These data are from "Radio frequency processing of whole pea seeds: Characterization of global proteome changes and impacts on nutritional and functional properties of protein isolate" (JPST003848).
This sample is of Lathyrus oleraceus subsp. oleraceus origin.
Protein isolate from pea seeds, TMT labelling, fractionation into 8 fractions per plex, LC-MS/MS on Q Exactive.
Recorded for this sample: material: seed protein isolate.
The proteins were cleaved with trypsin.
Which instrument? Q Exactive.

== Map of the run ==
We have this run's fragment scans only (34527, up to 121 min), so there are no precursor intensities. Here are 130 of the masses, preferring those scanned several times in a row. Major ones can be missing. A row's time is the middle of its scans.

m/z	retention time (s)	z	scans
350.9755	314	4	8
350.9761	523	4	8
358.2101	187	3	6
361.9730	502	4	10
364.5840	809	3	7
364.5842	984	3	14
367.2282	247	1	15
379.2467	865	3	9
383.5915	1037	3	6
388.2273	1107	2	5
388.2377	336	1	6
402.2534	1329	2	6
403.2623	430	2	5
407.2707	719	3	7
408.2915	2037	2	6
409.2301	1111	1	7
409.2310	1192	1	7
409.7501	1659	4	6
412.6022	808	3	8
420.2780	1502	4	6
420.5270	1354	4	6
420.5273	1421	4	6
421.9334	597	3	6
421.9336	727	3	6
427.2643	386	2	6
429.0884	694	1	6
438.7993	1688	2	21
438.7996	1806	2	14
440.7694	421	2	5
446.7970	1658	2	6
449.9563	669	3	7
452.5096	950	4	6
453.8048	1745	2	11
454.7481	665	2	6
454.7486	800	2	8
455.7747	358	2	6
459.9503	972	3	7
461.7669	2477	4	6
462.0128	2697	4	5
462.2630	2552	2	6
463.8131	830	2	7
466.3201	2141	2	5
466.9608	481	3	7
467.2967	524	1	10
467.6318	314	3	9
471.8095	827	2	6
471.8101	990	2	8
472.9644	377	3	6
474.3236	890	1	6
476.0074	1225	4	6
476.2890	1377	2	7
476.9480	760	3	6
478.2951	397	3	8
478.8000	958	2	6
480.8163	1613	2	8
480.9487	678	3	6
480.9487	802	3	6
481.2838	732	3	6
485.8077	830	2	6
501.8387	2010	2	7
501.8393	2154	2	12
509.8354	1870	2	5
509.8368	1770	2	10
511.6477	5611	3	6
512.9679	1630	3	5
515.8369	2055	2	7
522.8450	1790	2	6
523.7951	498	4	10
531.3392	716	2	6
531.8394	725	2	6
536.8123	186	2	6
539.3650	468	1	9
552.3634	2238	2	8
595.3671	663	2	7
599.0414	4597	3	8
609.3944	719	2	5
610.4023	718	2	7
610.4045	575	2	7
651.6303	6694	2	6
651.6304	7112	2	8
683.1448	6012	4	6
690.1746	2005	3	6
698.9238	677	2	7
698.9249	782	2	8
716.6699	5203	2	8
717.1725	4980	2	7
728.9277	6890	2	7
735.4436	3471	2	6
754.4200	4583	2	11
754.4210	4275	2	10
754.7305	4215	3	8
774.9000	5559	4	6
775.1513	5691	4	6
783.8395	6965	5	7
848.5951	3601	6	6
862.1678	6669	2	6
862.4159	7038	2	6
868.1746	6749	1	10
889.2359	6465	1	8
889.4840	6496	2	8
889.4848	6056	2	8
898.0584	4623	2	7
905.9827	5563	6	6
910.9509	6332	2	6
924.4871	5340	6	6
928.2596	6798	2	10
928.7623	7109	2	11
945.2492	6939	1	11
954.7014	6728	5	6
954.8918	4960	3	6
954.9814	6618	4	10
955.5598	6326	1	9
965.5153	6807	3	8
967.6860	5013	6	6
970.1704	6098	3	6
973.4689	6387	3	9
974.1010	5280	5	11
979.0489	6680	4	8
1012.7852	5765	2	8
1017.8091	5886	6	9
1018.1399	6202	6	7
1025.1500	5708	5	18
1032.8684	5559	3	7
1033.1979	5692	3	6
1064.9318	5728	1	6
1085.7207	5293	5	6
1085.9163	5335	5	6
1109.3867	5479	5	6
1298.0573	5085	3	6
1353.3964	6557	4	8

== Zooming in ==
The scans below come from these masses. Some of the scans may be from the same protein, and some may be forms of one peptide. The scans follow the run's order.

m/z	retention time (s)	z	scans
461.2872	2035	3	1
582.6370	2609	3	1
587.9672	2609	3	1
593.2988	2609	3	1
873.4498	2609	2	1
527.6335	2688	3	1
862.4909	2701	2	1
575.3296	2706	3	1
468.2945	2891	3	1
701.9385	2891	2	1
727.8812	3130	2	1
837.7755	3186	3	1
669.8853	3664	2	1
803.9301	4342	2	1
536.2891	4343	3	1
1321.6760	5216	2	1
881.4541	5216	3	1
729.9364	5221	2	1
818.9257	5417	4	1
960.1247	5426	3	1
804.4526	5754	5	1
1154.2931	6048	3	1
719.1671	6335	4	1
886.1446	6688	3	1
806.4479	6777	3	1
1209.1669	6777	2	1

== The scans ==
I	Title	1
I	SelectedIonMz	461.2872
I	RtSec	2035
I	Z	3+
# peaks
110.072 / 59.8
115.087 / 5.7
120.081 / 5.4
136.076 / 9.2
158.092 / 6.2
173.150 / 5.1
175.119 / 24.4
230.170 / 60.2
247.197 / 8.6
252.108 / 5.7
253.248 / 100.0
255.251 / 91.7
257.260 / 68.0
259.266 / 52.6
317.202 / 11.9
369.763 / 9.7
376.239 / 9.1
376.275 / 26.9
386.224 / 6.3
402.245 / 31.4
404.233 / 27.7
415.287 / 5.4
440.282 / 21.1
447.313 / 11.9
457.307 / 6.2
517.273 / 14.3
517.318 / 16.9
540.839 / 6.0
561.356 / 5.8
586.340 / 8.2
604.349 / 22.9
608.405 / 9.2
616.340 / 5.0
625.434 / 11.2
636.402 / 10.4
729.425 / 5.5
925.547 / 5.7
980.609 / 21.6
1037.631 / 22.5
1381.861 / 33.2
Fragment assignments: 175.119 (y1+) | 402.245 (y4+) | 517.273 (y5+) | 616.340 (y6+) | 729.425 (y7+) | 925.547 (y9+) | 457.307 (b2+) | 980.609 (b7+) | 1037.631 (b8+) | 158.092 (y1-NH3+) | 440.282 (b2-NH3+) | 636.402 (b4-NH3+) | 230.170 (cleaved tag)
Interpretation: (tmt)-ARPVLVN(deam)GAVR
Estimated probability: 99%

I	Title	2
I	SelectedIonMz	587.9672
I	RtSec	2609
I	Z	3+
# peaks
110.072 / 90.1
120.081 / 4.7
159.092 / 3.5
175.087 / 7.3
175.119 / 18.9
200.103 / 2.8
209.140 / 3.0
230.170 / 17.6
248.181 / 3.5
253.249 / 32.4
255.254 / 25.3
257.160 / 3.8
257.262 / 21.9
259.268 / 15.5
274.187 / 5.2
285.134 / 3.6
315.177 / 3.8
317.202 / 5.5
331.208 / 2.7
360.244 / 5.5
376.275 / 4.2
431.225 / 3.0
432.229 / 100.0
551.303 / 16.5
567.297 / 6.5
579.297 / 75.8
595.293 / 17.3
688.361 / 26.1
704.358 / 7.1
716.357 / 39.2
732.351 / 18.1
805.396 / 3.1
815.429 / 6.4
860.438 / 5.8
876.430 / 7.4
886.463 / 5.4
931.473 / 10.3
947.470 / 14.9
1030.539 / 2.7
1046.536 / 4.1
Fragment assignments: 175.119 (y1+) | 274.187 (y2+) | 876.430 (y7+) | 947.470 (y8+) | 1046.536 (y9+) | 317.202 (b1+) | 432.229 (b2+) | 579.297 (b3+) | 716.357 (b4+) | 815.429 (b5+) | 886.463 (b6+) | 257.160 (y2-NH3+) | 551.303 (a3+) | 688.361 (a4+) | 285.134 (FH internal) | 110.072 (immonium H) | 120.081 (immonium F) | 159.092 (immonium W) | 230.170 (cleaved tag)
Interpretation: (tmt)-SDFHVASQNSWVR
Estimated probability: 99%

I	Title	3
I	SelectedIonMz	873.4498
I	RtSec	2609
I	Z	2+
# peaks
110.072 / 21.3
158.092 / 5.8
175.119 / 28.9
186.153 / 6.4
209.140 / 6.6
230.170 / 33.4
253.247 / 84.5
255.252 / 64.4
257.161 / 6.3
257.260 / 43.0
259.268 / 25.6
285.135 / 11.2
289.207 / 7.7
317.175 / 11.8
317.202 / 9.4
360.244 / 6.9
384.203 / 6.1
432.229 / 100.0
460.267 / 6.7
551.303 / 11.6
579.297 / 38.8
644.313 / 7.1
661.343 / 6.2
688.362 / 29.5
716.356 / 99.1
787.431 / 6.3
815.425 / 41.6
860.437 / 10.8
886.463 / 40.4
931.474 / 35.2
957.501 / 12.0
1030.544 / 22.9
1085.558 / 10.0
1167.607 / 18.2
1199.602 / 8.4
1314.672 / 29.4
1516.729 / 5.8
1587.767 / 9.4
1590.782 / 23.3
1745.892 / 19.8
Fragment assignments: 175.119 (y1+) | 460.267 (y3+) | 661.343 (y5+) | 860.437 (y7+) | 931.474 (y8+) | 1030.544 (y9+) | 1167.607 (y10+) | 1314.672 (y11+) | 317.202 (b1+) | 432.229 (b2+) | 579.297 (b3+) | 716.356 (b4+) | 815.425 (b5+) | 886.463 (b6+) | 957.501 (b7+) | 1085.558 (b8+) | 1199.602 (b9+) | 158.092 (y1-NH3+) | 257.161 (y2-NH3+) | 644.313 (y5-NH3+) | 289.207 (a1+) | 551.303 (a3+) | 688.362 (a4+) | 787.431 (a5+) | 1745.892 (prec+) | 285.135 (FH internal) | 384.203 (FHV internal) | 110.072 (immonium H) | 230.170 (cleaved tag)
Interpretation: (tmt)-SDFHVAAQNSWVR
Estimated probability: 99%

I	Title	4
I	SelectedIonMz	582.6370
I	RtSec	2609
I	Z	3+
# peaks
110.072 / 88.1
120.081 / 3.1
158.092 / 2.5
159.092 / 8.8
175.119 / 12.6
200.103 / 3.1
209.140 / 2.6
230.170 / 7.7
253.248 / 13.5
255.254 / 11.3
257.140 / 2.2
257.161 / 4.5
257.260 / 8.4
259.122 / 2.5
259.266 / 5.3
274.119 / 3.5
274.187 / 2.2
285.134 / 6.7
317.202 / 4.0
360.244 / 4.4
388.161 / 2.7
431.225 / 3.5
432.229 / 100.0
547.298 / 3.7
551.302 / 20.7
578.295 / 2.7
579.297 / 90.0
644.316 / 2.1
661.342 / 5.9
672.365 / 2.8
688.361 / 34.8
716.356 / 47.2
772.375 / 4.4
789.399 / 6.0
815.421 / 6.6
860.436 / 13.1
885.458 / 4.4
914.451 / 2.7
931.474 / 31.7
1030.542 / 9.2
The same neutral mass as scan 3, at another charge and at about the same time. The peaks in common include scan 3's b3+, b4+, b5+, y1+, y5+, y7+, y8+ and y9+.
Fragment assignments: 175.119 (y1+) | 274.187 (y2+) | 547.298 (y4+) | 661.342 (y5+) | 789.399 (y6+) | 860.436 (y7+) | 931.474 (y8+) | 1030.542 (y9+) | 317.202 (b1+) | 432.229 (b2+) | 579.297 (b3+) | 716.356 (b4+) | 815.421 (b5+) | 158.092 (y1-NH3+) | 257.161 (y2-NH3+) | 644.316 (y5-NH3+) | 772.375 (y6-NH3+) | 914.451 (y8-NH3+) | 551.302 (a3+) | 688.361 (a4+) | 200.103 (AQ internal) | 257.140 (FH-CO internal) | 274.119 (SW internal) | 285.134 (FH internal) | 388.161 (NSW internal) | 110.072 (immonium H) | 120.081 (immonium F) | 159.092 (immonium W) | 230.170 (cleaved tag)
Interpretation: (tmt)-SDFHVAAQNSWVR
Estimated probability: 99%

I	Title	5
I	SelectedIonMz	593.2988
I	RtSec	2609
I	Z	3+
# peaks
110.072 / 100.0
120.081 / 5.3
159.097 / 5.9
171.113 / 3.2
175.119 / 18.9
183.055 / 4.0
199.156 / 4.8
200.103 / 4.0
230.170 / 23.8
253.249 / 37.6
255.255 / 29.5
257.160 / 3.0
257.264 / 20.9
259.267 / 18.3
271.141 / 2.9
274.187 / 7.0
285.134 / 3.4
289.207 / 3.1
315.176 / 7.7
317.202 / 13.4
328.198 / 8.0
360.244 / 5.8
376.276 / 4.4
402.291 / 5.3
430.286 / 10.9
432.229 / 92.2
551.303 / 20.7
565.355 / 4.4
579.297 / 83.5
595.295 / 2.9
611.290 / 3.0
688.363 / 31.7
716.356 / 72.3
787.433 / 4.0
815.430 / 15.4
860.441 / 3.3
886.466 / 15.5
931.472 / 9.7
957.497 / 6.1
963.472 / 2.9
Fragment assignments: -
Interpretation: no confident match

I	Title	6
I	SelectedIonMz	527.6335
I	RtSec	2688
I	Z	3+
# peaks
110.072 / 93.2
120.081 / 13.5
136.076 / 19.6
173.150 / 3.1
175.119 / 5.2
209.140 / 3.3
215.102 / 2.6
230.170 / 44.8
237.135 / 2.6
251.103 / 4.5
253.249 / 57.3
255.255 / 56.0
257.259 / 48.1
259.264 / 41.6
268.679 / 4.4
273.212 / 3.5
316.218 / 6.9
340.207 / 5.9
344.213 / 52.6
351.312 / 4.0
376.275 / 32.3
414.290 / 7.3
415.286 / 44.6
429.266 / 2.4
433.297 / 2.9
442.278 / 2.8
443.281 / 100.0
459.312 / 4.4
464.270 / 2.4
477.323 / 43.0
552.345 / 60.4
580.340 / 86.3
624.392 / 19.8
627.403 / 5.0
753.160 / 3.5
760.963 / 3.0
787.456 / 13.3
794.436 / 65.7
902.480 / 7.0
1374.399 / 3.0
Fragment assignments: 376.275 (y1+) | 477.323 (y2+) | 624.392 (y3+) | 787.456 (y4+) | 902.480 (y5+) | 344.213 (b1+) | 443.281 (b2+) | 580.340 (b3+) | 340.207 (b4++) | 794.436 (b5+) | 459.312 (y2-H2O+) | 316.218 (a1+) | 415.286 (a2+) | 552.345 (a3+) | 209.140 (VH-CO internal) | 215.102 (VD internal) | 237.135 (VH internal) | 110.072 (immonium H) | 120.081 (immonium F) | 136.076 (immonium Y) | 230.170 (cleaved tag)
Interpretation: (tmt)-NVHVDYFTK(tmt)
Estimated probability: 99%

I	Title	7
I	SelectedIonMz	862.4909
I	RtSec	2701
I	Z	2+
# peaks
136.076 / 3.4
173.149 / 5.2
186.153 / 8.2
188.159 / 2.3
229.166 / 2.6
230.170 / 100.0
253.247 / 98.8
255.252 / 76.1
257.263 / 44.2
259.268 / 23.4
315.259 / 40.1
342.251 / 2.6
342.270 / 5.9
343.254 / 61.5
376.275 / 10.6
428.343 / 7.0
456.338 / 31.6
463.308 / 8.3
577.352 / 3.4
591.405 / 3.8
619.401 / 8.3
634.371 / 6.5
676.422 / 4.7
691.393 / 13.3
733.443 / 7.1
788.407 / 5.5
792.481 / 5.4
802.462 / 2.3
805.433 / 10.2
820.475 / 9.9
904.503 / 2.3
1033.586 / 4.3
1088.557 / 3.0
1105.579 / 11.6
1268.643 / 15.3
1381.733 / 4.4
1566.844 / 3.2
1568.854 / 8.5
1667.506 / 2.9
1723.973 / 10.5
Fragment assignments: 376.275 (y1+) | 463.308 (y2+) | 577.352 (y3+) | 634.371 (y4+) | 691.393 (y5+) | 805.433 (y6+) | 904.503 (y7+) | 1105.579 (y10+) | 1268.643 (y11+) | 1381.733 (y12+) | 343.254 (b1+) | 456.338 (b2+) | 619.401 (b3+) | 676.422 (b4+) | 733.443 (b5+) | 820.475 (b6+) | 1033.586 (b8+) | 788.407 (y6-NH3+) | 1088.557 (y10-NH3+) | 802.462 (b6-H2O+) | 315.259 (a1+) | 428.343 (a2+) | 591.405 (a3+) | 792.481 (a6+) | 1723.973 (prec+) | 136.076 (immonium Y) | 230.170 (cleaved tag)
Interpretation: (tmt)-IIYGGSVNGGNSK(tmt)
Estimated probability: 99%

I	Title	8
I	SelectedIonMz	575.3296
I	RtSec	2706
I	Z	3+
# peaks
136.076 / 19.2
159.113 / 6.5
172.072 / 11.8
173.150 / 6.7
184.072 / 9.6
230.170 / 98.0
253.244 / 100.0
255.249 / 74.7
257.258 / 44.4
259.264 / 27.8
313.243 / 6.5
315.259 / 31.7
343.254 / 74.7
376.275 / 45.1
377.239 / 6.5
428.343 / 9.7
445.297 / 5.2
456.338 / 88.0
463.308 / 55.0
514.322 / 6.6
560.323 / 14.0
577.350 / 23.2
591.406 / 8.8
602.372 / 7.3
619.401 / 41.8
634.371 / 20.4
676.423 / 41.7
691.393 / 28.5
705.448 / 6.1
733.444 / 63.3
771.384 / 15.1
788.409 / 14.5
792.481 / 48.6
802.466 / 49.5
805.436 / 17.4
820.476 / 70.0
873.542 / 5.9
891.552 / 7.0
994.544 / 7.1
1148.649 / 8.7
Same neutral mass as scan 7, at another charge and at about the same time. The peaks in common include that scan's b5+, b6+, y1+, y2+, y3+, y4+, y5+ and y6+.
Fragment assignments: 376.275 (y1+) | 463.308 (y2+) | 577.350 (y3+) | 634.371 (y4+) | 691.393 (y5+) | 805.436 (y6+) | 343.254 (b1+) | 456.338 (b2+) | 619.401 (b3+) | 676.423 (b4+) | 733.444 (b5+) | 820.476 (b6+) | 445.297 (y2-H2O+) | 560.323 (y3-NH3+) | 788.409 (y6-NH3+) | 802.466 (b6-H2O+) | 315.259 (a1+) | 428.343 (a2+) | 591.406 (a3+) | 705.448 (a5+) | 792.481 (a6+) | 172.072 (NG internal) | 136.076 (immonium Y) | 230.170 (cleaved tag)
Interpretation: (tmt)-IIYGGSVNGGNSK(tmt)
Estimated probability: 99%

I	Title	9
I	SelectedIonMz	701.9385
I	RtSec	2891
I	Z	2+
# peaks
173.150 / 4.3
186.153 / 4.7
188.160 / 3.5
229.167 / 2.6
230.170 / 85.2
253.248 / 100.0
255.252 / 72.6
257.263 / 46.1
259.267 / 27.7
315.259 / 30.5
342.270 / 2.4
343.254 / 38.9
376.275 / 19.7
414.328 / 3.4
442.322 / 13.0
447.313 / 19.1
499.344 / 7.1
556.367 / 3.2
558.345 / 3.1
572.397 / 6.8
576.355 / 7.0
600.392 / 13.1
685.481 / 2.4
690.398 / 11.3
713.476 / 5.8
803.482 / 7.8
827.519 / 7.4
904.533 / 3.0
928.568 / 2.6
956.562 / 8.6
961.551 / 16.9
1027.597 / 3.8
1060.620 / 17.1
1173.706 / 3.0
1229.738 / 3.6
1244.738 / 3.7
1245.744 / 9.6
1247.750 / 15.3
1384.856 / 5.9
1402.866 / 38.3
Fragment assignments: 376.275 (y1+) | 447.313 (y2+) | 576.355 (y3+) | 690.398 (y4+) | 803.482 (y5+) | 904.533 (y6+) | 961.551 (y7+) | 1060.620 (y8+) | 343.254 (b1+) | 442.322 (b2+) | 499.344 (b3+) | 600.392 (b4+) | 713.476 (b5+) | 827.519 (b6+) | 956.562 (b7+) | 1027.597 (b8+) | 558.345 (y3-H2O+) | 315.259 (a1+) | 414.328 (a2+) | 572.397 (a4+) | 685.481 (a5+) | 928.568 (a7+) | 1402.866 (prec+) | 230.170 (cleaved tag)
Interpretation: (tmt)-IVGTLNEAK(tmt)
Estimated probability: 99%

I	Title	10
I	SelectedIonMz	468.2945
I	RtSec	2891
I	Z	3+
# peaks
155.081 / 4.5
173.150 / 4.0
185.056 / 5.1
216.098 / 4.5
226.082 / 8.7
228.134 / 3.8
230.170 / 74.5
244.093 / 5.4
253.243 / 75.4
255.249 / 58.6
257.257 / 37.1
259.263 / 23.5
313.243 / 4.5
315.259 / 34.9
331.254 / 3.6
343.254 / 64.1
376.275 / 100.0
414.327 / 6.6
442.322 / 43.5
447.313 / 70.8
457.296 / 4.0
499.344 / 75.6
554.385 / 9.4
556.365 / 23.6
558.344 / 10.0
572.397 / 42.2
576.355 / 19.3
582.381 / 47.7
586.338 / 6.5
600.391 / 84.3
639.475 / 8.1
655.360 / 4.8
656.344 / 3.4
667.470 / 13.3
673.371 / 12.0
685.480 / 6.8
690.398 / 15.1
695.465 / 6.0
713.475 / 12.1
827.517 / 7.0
Same neutral mass as scan 9, at another charge and at about the same time. Shared peaks include scan 9's b3+, b4+, b5+, b6+, y1+, y2+, y3+ and y4+.
Fragment assignments: 376.275 (y1+) | 447.313 (y2+) | 576.355 (y3+) | 690.398 (y4+) | 343.254 (b1+) | 442.322 (b2+) | 499.344 (b3+) | 600.391 (b4+) | 713.475 (b5+) | 827.517 (b6+) | 558.344 (y3-H2O+) | 673.371 (y4-NH3+) | 582.381 (b4-H2O+) | 695.465 (b5-H2O+) | 315.259 (a1+) | 414.327 (a2+) | 572.397 (a4+) | 685.480 (a5+) | 216.098 (NE-CO internal) | 226.082 (NE-H2O internal) | 228.134 (LN internal) | 244.093 (NE internal) | 230.170 (cleaved tag)
Interpretation: (tmt)-IVGTLNEAK(tmt)
Estimated probability: 99%

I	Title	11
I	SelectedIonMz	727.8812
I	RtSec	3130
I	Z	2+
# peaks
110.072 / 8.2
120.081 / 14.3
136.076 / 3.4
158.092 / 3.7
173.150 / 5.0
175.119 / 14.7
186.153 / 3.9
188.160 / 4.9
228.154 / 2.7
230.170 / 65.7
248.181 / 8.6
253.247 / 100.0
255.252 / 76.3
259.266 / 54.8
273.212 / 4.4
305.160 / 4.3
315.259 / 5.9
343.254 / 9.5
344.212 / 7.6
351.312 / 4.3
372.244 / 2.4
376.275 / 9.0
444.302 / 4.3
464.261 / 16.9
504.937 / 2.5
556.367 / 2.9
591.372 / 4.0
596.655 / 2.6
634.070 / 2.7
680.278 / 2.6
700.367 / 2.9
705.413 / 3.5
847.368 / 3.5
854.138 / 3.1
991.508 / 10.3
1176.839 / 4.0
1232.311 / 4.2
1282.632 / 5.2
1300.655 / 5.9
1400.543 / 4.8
Fragment assignments: 175.119 (y1+) | 464.261 (y4+) | 343.254 (b1+) | 444.302 (b2+) | 591.372 (b3+) | 705.413 (b4+) | 991.508 (b7+) | 158.092 (y1-NH3+) | 305.160 (y2-NH3+) | 847.368 (y8-NH3+) | 315.259 (a1+) | 120.081 (immonium F) | 230.170 (cleaved tag)
Interpretation: (tmt)-LTFNGNDAAFR
Estimated probability: 85%

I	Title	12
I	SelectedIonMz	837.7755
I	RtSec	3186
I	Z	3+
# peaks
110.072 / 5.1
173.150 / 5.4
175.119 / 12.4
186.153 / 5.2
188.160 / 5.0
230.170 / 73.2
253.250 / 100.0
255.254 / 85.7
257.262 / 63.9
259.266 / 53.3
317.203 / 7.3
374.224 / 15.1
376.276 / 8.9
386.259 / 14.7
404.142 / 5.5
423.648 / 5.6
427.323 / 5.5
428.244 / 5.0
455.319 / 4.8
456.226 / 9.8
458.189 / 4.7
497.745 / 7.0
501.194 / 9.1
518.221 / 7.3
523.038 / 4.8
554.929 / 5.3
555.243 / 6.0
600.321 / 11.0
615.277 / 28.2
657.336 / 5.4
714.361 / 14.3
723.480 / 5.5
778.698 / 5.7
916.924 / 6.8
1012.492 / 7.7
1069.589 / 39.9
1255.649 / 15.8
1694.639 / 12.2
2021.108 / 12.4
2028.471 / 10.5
Fragment assignments: 175.119 (y1+) | 518.221 (y4+) | 615.277 (y5+) | 1069.589 (y7+) | 1255.649 (y9+) | 317.203 (b1+) | 374.224 (b2+) | 600.321 (b4+) | 657.336 (b5+) | 714.361 (b6+) | 404.142 (y3-NH3+) | 501.194 (y4-NH3+) | 1012.492 (b9-H2O+) | 230.170 (cleaved tag)
Interpretation: [+229.1629]-SGPEGGNTTLLGEPK[+229.1629]PPPC[+45.9877]R
Estimated probability: 90%

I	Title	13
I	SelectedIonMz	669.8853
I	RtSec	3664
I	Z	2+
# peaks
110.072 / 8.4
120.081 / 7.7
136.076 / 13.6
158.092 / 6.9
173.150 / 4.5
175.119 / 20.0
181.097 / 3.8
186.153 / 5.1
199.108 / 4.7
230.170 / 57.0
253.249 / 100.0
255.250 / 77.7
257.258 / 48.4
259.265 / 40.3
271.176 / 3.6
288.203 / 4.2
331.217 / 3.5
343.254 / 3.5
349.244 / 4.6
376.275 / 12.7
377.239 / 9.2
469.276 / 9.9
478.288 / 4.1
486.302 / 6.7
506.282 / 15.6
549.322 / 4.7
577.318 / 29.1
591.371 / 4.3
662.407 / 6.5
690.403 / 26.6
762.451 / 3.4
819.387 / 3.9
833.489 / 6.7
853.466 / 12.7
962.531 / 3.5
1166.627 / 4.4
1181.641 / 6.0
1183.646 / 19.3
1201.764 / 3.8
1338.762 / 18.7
Fragment assignments: 175.119 (y1+) | 288.203 (y2+) | 486.302 (y4+) | 762.451 (y6+) | 833.489 (y7+) | 962.531 (y8+) | 377.239 (b1+) | 506.282 (b2+) | 577.318 (b3+) | 690.403 (b4+) | 853.466 (b5+) | 158.092 (y1-NH3+) | 271.176 (y2-NH3+) | 469.276 (y4-NH3+) | 349.244 (a1+) | 478.288 (a2+) | 549.322 (a3+) | 662.407 (a4+) | 1338.762 (prec+) | 120.081 (immonium F) | 136.076 (immonium Y) | 230.170 (cleaved tag)
Interpretation: (tmt)-FEAIYPTLR
Estimated probability: 99%

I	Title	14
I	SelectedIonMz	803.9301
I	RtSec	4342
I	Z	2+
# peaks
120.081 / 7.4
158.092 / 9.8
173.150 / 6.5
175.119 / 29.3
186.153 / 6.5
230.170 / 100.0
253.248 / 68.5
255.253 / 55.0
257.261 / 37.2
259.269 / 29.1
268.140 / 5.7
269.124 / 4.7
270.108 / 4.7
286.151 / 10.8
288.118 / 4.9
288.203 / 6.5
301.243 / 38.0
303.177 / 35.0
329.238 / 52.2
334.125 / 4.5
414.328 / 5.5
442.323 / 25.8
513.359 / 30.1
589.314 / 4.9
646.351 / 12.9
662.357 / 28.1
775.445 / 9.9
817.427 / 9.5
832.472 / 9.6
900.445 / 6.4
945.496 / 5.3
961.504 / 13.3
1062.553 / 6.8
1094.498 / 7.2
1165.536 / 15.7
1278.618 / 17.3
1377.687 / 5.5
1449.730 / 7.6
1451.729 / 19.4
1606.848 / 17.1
Fragment assignments: 175.119 (y1+) | 303.177 (y2+) | 646.351 (y5+) | 945.496 (y8+) | 1094.498 (y9+) | 1165.536 (y10+) | 1278.618 (y11+) | 329.238 (b1+) | 442.323 (b2+) | 513.359 (b3+) | 662.357 (b4+) | 775.445 (b5+) | 961.504 (b7+) | 1062.553 (b8+) | 158.092 (y1-NH3+) | 286.151 (y2-NH3+) | 301.243 (a1+) | 414.328 (a2+) | 1606.848 (prec+) | 270.108 (GET-H2O internal) | 288.118 (GET internal) | 334.125 (IAC[+45.9877] internal) | 230.170 (cleaved tag)
Interpretation: [+229.1629]-VIAC[+45.9877]IGETLEQR
Estimated probability: 90%

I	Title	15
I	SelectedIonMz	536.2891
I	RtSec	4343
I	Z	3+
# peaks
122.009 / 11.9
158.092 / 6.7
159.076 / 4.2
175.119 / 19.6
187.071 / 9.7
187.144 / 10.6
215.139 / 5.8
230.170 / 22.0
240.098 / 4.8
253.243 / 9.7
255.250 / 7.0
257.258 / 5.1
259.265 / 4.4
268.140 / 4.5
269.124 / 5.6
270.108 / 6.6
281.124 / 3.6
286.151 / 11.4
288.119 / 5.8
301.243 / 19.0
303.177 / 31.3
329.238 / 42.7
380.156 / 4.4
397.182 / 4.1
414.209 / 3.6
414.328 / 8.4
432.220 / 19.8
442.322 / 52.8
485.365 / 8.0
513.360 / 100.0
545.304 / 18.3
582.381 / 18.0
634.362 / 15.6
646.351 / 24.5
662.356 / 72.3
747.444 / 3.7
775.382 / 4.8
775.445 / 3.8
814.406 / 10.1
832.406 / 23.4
Same neutral mass as scan 14, in a different charge state and at about the same time. Shared peaks include scan 14's b1+, b2+, b3+, b4+, b5+, y1+, y2+ and y5+.
Fragment assignments: 175.119 (y1+) | 303.177 (y2+) | 432.220 (y3+) | 545.304 (y4+) | 646.351 (y5+) | 329.238 (b1+) | 442.322 (b2+) | 513.360 (b3+) | 662.356 (b4+) | 775.445 (b5+) | 158.092 (y1-NH3+) | 286.151 (y2-NH3+) | 414.209 (y3-H2O+) | 814.406 (y7-H2O+) | 301.243 (a1+) | 414.328 (a2+) | 485.365 (a3+) | 634.362 (a4+) | 747.444 (a5+) | 159.076 (GE-CO internal) | 187.071 (GE internal) | 187.144 (TL-CO internal) | 215.139 (TL internal) | 270.108 (GET-H2O internal) | 288.119 (GET internal) | 230.170 (cleaved tag)
Interpretation: [+229.1629]-VIAC[+45.9877]IGETLEQR
Estimated probability: 90%

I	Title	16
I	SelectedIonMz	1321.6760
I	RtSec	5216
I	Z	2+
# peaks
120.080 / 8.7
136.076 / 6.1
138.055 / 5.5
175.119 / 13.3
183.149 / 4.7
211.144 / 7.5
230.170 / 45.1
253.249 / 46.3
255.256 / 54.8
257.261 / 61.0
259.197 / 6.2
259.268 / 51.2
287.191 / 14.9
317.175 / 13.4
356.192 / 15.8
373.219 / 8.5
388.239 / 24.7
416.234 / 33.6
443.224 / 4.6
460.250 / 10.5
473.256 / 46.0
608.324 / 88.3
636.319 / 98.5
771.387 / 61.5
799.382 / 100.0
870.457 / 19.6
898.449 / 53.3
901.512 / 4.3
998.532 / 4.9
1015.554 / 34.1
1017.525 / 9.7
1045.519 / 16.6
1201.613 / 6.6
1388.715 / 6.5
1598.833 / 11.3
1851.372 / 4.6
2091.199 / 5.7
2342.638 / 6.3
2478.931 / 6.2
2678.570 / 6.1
Fragment assignments: 175.119 (y1+) | 373.219 (y3+) | 460.250 (y4+) | 901.512 (y9+) | 1015.554 (y10+) | 1201.613 (y12+) | 287.191 (b1+) | 416.234 (b2+) | 473.256 (b3+) | 636.319 (b4+) | 799.382 (b5+) | 898.449 (b6+) | 1045.519 (b7+) | 356.192 (y3-NH3+) | 443.224 (y4-NH3+) | 998.532 (y10-NH3+) | 259.197 (a1+) | 388.239 (a2+) | 608.324 (a4+) | 771.387 (a5+) | 870.457 (a6+) | 1017.525 (a7+) | 183.149 (PL-CO internal) | 211.144 (PL internal) | 120.080 (immonium F) | 136.076 (immonium Y) | 230.170 (cleaved tag)
Interpretation: (tmt)-GEGYYVFPLWADNGGITLSPTR
Estimated probability: 99%

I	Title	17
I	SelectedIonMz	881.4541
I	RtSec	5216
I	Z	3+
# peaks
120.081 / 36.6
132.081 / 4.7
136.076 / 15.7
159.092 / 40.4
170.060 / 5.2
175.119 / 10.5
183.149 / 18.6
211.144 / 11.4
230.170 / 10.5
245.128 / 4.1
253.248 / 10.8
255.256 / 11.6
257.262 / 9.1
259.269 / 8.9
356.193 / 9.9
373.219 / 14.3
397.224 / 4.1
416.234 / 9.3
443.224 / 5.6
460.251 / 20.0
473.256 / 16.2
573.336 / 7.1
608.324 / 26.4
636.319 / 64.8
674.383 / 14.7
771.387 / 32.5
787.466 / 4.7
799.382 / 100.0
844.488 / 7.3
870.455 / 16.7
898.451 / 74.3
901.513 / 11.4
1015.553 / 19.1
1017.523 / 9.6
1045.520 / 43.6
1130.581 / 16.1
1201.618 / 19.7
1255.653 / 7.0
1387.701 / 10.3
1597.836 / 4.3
The same neutral mass as scan 16, at another charge and at about the same time. Recurring here: scan 16's b6+, b7+, y1+, y3+, y4+, y9+, y10+ and y12+.
Fragment assignments: 175.119 (y1+) | 373.219 (y3+) | 460.251 (y4+) | 573.336 (y5+) | 674.383 (y6+) | 787.466 (y7+) | 844.488 (y8+) | 901.513 (y9+) | 1015.553 (y10+) | 1130.581 (y11+) | 1201.618 (y12+) | 1387.701 (y13+) | 1597.836 (y15+) | 416.234 (b2+) | 473.256 (b3+) | 636.319 (b4+) | 799.382 (b5+) | 898.451 (b6+) | 1045.520 (b7+) | 1255.653 (b9+) | 356.193 (y3-NH3+) | 443.224 (y4-NH3+) | 608.324 (a4+) | 771.387 (a5+) | 870.455 (a6+) | 1017.523 (a7+) | 183.149 (PL-CO internal) | 211.144 (PL internal) | 245.128 (FP internal) | 397.224 (PLW internal) | 120.081 (immonium F) | 136.076 (immonium Y) | 159.092 (immonium W) | 230.170 (cleaved tag)
Interpretation: (tmt)-GEGYYVFPLWADNGGITLSPTR
Estimated probability: 99%

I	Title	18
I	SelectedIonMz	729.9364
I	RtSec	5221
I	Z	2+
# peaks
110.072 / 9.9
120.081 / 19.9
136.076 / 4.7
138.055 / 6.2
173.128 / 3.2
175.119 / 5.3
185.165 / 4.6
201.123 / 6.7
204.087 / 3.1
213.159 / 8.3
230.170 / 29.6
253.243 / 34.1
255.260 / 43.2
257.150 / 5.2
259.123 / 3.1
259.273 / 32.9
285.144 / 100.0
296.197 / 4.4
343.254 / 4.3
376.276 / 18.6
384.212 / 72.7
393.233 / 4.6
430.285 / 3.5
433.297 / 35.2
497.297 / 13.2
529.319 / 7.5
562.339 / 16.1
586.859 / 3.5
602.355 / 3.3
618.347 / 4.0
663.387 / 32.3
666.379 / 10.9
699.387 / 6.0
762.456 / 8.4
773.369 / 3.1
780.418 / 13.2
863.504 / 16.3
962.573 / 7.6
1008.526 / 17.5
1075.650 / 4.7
Fragment assignments: 376.276 (y1+) | 762.456 (y4+) | 863.504 (y5+) | 962.573 (y6+) | 1075.650 (y7+) | 384.212 (b2+) | 497.297 (b3+) | 529.319 (y7-H2O++) | 230.170 (cleaved tag)
Interpretation: (tmt)-N(-nh3)GLVTTERK(tmt)
Estimated probability: 60%

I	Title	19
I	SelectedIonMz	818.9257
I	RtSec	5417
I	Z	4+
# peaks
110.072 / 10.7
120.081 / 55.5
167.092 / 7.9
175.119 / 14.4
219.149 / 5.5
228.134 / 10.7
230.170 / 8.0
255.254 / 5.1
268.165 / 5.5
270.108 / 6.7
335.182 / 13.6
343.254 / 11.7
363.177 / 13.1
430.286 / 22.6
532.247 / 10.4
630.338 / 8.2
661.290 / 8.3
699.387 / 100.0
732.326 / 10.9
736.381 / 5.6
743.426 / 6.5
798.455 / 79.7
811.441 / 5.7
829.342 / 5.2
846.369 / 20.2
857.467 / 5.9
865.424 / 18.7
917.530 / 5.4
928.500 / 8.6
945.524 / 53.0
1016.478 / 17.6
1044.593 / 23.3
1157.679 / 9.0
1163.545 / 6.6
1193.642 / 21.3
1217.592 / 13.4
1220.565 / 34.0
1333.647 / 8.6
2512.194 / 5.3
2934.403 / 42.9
Fragment assignments: 175.119 (y1+) | 811.441 (y7+) | 1193.642 (y10+) | 736.381 (b6+) | 865.424 (b7+) | 110.072 (immonium H) | 230.170 (cleaved tag)
Interpretation: (tmt)-GGAYTGEISAEM(ox)LVNLDIPWVILGHSER
Estimated probability: 60%

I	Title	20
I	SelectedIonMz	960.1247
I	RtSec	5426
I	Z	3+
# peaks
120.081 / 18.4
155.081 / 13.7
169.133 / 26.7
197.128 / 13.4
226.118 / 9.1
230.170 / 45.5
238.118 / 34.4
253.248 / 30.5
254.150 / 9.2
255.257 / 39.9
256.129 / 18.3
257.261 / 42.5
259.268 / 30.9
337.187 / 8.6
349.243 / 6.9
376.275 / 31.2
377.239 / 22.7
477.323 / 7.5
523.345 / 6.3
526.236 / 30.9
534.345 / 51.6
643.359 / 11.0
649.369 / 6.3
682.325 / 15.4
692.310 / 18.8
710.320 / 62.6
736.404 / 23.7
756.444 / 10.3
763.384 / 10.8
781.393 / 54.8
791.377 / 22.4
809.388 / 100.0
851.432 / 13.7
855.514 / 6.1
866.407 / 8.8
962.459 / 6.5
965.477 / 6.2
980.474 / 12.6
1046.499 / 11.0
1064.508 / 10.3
Fragment assignments: 376.275 (y1+) | 477.323 (y2+) | 534.345 (y3+) | 649.369 (y4+) | 736.404 (y5+) | 851.432 (y6+) | 980.474 (y7+) | 377.239 (b1+) | 526.236 (b2+) | 710.320 (b4+) | 809.388 (b5+) | 1064.508 (b8+) | 962.459 (y7-H2O+) | 692.310 (b4-H2O+) | 791.377 (b5-H2O+) | 1046.499 (b8-H2O+) | 349.243 (a1+) | 682.325 (a4+) | 781.393 (a5+) | 155.081 (PG internal) | 169.133 (VP-CO internal) | 197.128 (VP internal) | 238.118 (PGT-H2O internal) | 254.150 (VPG internal) | 256.129 (PGT internal) | 120.081 (immonium F) | 230.170 (cleaved tag)
Interpretation: [+229.1629]-FC[+45.9877]PSVPGTLC[+45.9877]APVGTFEDSDGTK[+229.1629]
Estimated probability: 90%

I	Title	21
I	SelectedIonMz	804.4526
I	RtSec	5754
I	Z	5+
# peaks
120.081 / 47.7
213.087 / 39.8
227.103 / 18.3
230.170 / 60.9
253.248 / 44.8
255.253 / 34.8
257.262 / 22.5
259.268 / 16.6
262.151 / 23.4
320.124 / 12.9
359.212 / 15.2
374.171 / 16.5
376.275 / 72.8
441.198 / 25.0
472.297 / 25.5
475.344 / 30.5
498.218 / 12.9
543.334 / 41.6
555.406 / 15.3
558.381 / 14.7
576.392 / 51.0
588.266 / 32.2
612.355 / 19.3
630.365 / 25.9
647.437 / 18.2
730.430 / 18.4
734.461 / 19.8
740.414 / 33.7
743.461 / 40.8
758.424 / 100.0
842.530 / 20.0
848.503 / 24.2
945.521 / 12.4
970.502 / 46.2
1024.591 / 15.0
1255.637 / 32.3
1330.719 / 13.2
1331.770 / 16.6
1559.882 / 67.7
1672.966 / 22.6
Fragment assignments: 376.275 (y1+) | 475.344 (y2+) | 576.392 (y3+) | 734.461 (y5+) | 848.503 (y6+) | 359.212 (b1+) | 472.297 (b2+) | 543.334 (b3+) | 630.365 (b4+) | 758.424 (b5+) | 970.502 (b7+) | 1255.637 (b10+) | 558.381 (y3-H2O+) | 612.355 (b4-H2O+) | 740.414 (b5-H2O+) | 730.430 (a5+) | 213.087 (PD internal) | 227.103 (PE internal) | 320.124 (DGF internal) | 374.171 (PEF internal) | 441.198 (PDID internal) | 498.218 (PDIDG internal) | 588.266 (PEFVD internal) | 120.081 (immonium F) | 230.170 (cleaved tag)
Interpretation: (tmt)-ELASQPDIDGFLVGGASLK(tmt)PEFVDIINSATVK(tmt)
Estimated probability: 90%

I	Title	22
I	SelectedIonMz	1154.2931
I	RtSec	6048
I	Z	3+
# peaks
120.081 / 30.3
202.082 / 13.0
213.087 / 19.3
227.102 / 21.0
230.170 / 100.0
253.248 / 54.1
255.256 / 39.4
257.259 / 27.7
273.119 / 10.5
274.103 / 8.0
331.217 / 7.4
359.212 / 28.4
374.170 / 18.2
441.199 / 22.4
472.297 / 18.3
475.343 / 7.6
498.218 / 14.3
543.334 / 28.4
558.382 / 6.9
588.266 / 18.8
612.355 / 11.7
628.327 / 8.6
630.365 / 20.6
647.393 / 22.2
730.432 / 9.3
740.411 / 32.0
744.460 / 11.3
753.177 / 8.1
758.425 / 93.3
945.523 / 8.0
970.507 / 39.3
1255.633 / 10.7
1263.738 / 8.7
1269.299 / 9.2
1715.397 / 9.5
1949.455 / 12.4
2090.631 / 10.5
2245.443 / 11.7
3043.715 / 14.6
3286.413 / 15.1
Compared with scan 21, the neutral mass is about 557.37 Da lighter. Recurring here: that scan's b1+, b2+, b3+, b4+, b5+, b7+ and b10+.
Fragment assignments: 359.212 (b1+) | 472.297 (b2+) | 543.334 (b3+) | 630.365 (b4+) | 758.425 (b5+) | 970.507 (b7+) | 1255.633 (b10+) | 273.119 (y3-H2O+) | 274.103 (y3-NH3+) | 612.355 (b4-H2O+) | 740.411 (b5-H2O+) | 331.217 (a1+) | 730.432 (a5+) | 374.170 (PEF internal) | 441.199 (PDID internal) | 498.218 (PDIDG internal) | 558.382 (SLK(tmt) internal) | 588.266 (PEFVD internal) | 120.081 (immonium F) | 230.170 (cleaved tag)
Interpretation: (tmt)-ELASQPDIDGFLVGGASLK(tmt)PEFVDIINSA
Estimated probability: 90%

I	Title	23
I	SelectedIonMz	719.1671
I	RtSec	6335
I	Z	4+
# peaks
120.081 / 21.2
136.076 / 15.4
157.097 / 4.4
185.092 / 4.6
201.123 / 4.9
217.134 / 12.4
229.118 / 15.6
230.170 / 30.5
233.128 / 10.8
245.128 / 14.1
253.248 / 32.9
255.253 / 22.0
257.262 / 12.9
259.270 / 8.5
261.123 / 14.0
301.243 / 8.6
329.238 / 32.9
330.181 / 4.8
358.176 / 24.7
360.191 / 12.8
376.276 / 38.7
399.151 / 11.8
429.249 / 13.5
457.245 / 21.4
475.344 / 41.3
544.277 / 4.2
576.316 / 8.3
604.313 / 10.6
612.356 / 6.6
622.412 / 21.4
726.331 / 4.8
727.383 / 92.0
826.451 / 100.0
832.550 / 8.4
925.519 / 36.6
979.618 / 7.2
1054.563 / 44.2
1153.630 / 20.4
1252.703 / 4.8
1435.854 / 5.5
Fragment assignments: 376.276 (y1+) | 475.344 (y2+) | 622.412 (y3+) | 832.550 (y5+) | 979.618 (y6+) | 1435.854 (y10+) | 329.238 (b1+) | 612.356 (b4+) | 727.383 (b5+) | 826.451 (b6+) | 925.519 (b7+) | 1054.563 (b8+) | 1153.630 (b9+) | 1252.703 (b10+) | 301.243 (a1+) | 157.097 (SP-CO internal) | 185.092 (SP internal) | 201.123 (VE-CO internal) | 217.134 (PF-CO internal) | 229.118 (VE internal) | 233.128 (PY-CO internal) | 245.128 (PF internal) | 261.123 (PY internal) | 358.176 (PPY internal) | 360.191 (PYV internal) | 399.151 (PGED internal) | 457.245 (PPYV internal) | 604.313 (PPYVF internal) | 120.081 (immonium F) | 136.076 (immonium Y) | 230.170 (cleaved tag)
Interpretation: (tmt)-VPGEDVVEVVVSPPYVFLPFVK(tmt)
Estimated probability: 99%

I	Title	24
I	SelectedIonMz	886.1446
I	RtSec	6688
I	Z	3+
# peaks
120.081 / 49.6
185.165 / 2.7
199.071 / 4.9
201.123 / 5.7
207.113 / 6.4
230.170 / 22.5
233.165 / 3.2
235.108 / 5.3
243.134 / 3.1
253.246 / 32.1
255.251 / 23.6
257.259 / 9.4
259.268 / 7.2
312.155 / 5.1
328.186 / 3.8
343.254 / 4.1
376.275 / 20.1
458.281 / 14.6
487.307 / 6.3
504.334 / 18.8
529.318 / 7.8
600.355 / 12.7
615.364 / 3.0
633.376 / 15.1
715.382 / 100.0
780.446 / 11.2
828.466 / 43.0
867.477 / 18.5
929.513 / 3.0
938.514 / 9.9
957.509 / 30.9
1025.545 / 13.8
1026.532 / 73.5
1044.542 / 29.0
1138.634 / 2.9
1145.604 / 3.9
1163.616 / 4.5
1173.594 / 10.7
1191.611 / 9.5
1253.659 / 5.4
Fragment assignments: 376.275 (y1+) | 504.334 (y2+) | 633.376 (y3+) | 780.446 (y4+) | 867.477 (y5+) | 938.514 (y6+) | 1025.545 (y7+) | 1138.634 (y8+) | 1253.659 (y9+) | 343.254 (b1+) | 458.281 (b2+) | 529.318 (b3+) | 600.355 (b4+) | 715.382 (b5+) | 828.466 (b6+) | 957.509 (b7+) | 1044.542 (b8+) | 1191.611 (b9+) | 487.307 (y2-NH3+) | 615.364 (y3-H2O+) | 1026.532 (b8-H2O+) | 1173.594 (b9-H2O+) | 929.513 (a7+) | 1163.616 (a9+) | 201.123 (IS internal) | 207.113 (SF-CO internal) | 235.108 (SF internal) | 243.134 (LE internal) | 328.186 (LVD internal) | 120.081 (immonium F) | 230.170 (cleaved tag)
Interpretation: (tmt)-IDAADLESFLVDISASFEQK(tmt)
Estimated probability: 99%

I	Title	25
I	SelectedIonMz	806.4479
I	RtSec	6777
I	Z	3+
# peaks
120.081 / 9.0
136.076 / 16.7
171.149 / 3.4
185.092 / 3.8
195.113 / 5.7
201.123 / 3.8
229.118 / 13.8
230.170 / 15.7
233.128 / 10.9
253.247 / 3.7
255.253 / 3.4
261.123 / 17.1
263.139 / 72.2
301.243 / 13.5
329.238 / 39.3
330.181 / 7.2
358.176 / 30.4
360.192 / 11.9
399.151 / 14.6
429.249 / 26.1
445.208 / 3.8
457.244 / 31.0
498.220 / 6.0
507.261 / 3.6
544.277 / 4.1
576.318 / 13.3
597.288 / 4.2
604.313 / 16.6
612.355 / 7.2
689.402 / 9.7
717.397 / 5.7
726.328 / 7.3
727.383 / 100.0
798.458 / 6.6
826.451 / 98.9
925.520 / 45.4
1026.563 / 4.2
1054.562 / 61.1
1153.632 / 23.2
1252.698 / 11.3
Relative to scan 23, the neutral mass is about 456.32 Da lighter. The peaks in common include that scan's b1+, b4+, b5+, b6+, b7+, b8+, b9+ and b10+.
Fragment assignments: 263.139 (y2+) | 329.238 (b1+) | 612.355 (b4+) | 727.383 (b5+) | 826.451 (b6+) | 925.520 (b7+) | 1054.562 (b8+) | 1153.632 (b9+) | 1252.698 (b10+) | 301.243 (a1+) | 798.458 (a6+) | 1026.563 (a8+) | 185.092 (SP internal) | 195.113 (PP internal) | 201.123 (VE-CO internal) | 229.118 (VE internal) | 233.128 (PY-CO internal) | 261.123 (PY internal) | 358.176 (PPY internal) | 360.192 (PYV internal) | 399.151 (PGED internal) | 445.208 (SPPY internal) | 457.244 (PPYV internal) | 498.220 (PGEDV internal) | 507.261 (PYVF internal) | 597.288 (PGEDVV internal) | 604.313 (PPYVF internal) | 717.397 (PPYVFL internal) | 120.081 (immonium F) | 136.076 (immonium Y) | 230.170 (cleaved tag)
Interpretation: (tmt)-VPGEDVVEVVVSPPYVFLPF
Estimated probability: 90%

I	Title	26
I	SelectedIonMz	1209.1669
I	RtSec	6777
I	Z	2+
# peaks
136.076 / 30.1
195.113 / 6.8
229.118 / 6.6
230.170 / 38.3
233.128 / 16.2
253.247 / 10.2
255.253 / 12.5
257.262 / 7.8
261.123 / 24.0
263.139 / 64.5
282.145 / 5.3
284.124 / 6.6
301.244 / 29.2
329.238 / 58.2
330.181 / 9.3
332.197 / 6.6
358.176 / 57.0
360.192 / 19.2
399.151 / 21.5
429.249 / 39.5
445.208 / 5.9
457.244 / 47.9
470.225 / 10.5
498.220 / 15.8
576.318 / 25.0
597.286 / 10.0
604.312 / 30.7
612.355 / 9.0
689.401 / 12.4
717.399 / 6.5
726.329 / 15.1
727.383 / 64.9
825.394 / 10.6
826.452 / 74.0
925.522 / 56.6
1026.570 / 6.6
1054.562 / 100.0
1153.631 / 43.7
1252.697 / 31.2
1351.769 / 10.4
The same neutral mass as scan 25, at another charge and at about the same time. Recurring here: that scan's b4+, b5+, b6+, b7+, b8+, b9+, b10+ and y2+.
Fragment assignments: 263.139 (y2+) | 329.238 (b1+) | 612.355 (b4+) | 727.383 (b5+) | 826.452 (b6+) | 925.522 (b7+) | 1054.562 (b8+) | 1153.631 (b9+) | 1252.697 (b10+) | 1351.769 (b11+) | 301.244 (a1+) | 1026.570 (a8+) | 195.113 (PP internal) | 229.118 (VE internal) | 233.128 (PY-CO internal) | 261.123 (PY internal) | 282.145 (SPP internal) | 284.124 (PGE internal) | 358.176 (PPY internal) | 360.192 (PYV internal) | 399.151 (PGED internal) | 445.208 (SPPY internal) | 457.244 (PPYV internal) | 498.220 (PGEDV internal) | 597.286 (PGEDVV internal) | 604.312 (PPYVF internal) | 717.399 (PPYVFL internal) | 136.076 (immonium Y) | 230.170 (cleaved tag)
Interpretation: (tmt)-VPGEDVVEVVVSPPYVFLPF
Estimated probability: 99%

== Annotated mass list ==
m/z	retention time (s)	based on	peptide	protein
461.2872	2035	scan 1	(tmt)-ARPVLVN(deam)GAVR	Transmembrane protein (A0A9D4VL80)
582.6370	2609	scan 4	(tmt)-SDFHVAAQNSWVR	Triose-phosphate isomerase (A0A9D5ANH2)
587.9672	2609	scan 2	(tmt)-SDFHVASQNSWVR	a variant or close relative of Triose-phosphate isomerase (A0A9D5ANH2)
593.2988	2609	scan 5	unknown	-
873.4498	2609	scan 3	(tmt)-SDFHVAAQNSWVR	Triose-phosphate isomerase (A0A9D5ANH2)
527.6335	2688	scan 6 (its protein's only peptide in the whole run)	(tmt)-NVHVDYFTK(tmt)	Pathoproteinsis- protein 10 (A0A9D5BMI6) (rests on one peptide)
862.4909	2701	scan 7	(tmt)-IIYGGSVNGGNSK(tmt)	Triose-phosphate isomerase (A0A9D5ANH2)
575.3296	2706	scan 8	(tmt)-IIYGGSVNGGNSK(tmt)	Triose-phosphate isomerase (A0A9D5ANH2)
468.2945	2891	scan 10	(tmt)-IVGTLNEAK(tmt)	Triose-phosphate isomerase (A0A9D5ANH2)
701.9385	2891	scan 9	(tmt)-IVGTLNEAK(tmt)	Triose-phosphate isomerase (A0A9D5ANH2)
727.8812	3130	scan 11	(tmt)-LTFNGNDAAFR	Transmembrane protein (A0A9D4VL80)
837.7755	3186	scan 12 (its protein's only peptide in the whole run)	[+229.1629]-SGPEGGNTTLLGEPK[+229.1629]PPPC[+45.9877]R	NADH dehydrogenase [ubiquinone] flavoprotein 2, mitochondrial (A0A9D5ANX6) (rests on one peptide)
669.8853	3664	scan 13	(tmt)-FEAIYPTLR	Transmembrane protein (A0A9D4VL80)
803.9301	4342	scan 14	[+229.1629]-VIAC[+45.9877]IGETLEQR	Triose-phosphate isomerase (A0A9D5ANH2)
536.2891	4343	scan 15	[+229.1629]-VIAC[+45.9877]IGETLEQR	Triose-phosphate isomerase (A0A9D5ANH2)
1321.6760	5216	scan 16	(tmt)-GEGYYVFPLWADNGGITLSPTR	Uncharacterized protein (A0A9D5ADD6)
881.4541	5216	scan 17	(tmt)-GEGYYVFPLWADNGGITLSPTR	Uncharacterized protein (A0A9D5ADD6)
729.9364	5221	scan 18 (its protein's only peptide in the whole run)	(tmt)-N(-nh3)GLVTTERK(tmt) (uncertain)	Malic enzyme (A0A9D4XN54), if the peptide is right (rests on one peptide)
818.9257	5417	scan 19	(tmt)-GGAYTGEISAEM(ox)LVNLDIPWVILGHSER (uncertain)	Triose-phosphate isomerase (A0A9D5ANH2), if the peptide is right
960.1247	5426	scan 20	[+229.1629]-FC[+45.9877]PSVPGTLC[+45.9877]APVGTFEDSDGTK[+229.1629]	Uncharacterized protein (A0A9D5ADD6)
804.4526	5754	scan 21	(tmt)-ELASQPDIDGFLVGGASLK(tmt)PEFVDIINSATVK(tmt)	Triose-phosphate isomerase (A0A9D5ANH2)
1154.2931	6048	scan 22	(tmt)-ELASQPDIDGFLVGGASLK(tmt)PEFVDIINSA	Triose-phosphate isomerase (A0A9D5ANH2)
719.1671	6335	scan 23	(tmt)-VPGEDVVEVVVSPPYVFLPFVK(tmt)	Triose-phosphate isomerase (A0A9D5ANH2)
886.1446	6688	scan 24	(tmt)-IDAADLESFLVDISASFEQK(tmt)	Transmembrane protein (A0A9D4VL80)
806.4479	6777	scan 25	(tmt)-VPGEDVVEVVVSPPYVFLPF	Triose-phosphate isomerase (A0A9D5ANH2)
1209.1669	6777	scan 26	(tmt)-VPGEDVVEVVVSPPYVFLPF	Triose-phosphate isomerase (A0A9D5ANH2)

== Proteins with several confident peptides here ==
- Scans 1, 11, 13 and 24: 4 peptides of Transmembrane protein (KIW84_072066, A0A9D4VL80). These scans cover residues 47-57, 141-160, 356-366 and 397-405 of its 580 residues.
- Scans 2, 3, 4, 7, 8, 9, 10, 14, 15, 21, 22, 23, 25 and 26: 9 peptides of Triose-phosphate isomerase (KIW84_057850, A0A9D5ANH2) or of its close relatives. Scan 19 may belong here too.
- Scans 16, 17 and 20: 2 peptides of Uncharacterized protein (KIW84_051073, A0A9D5ADD6). These scans cover residues 41-62 and 157-179 of its 208 residues.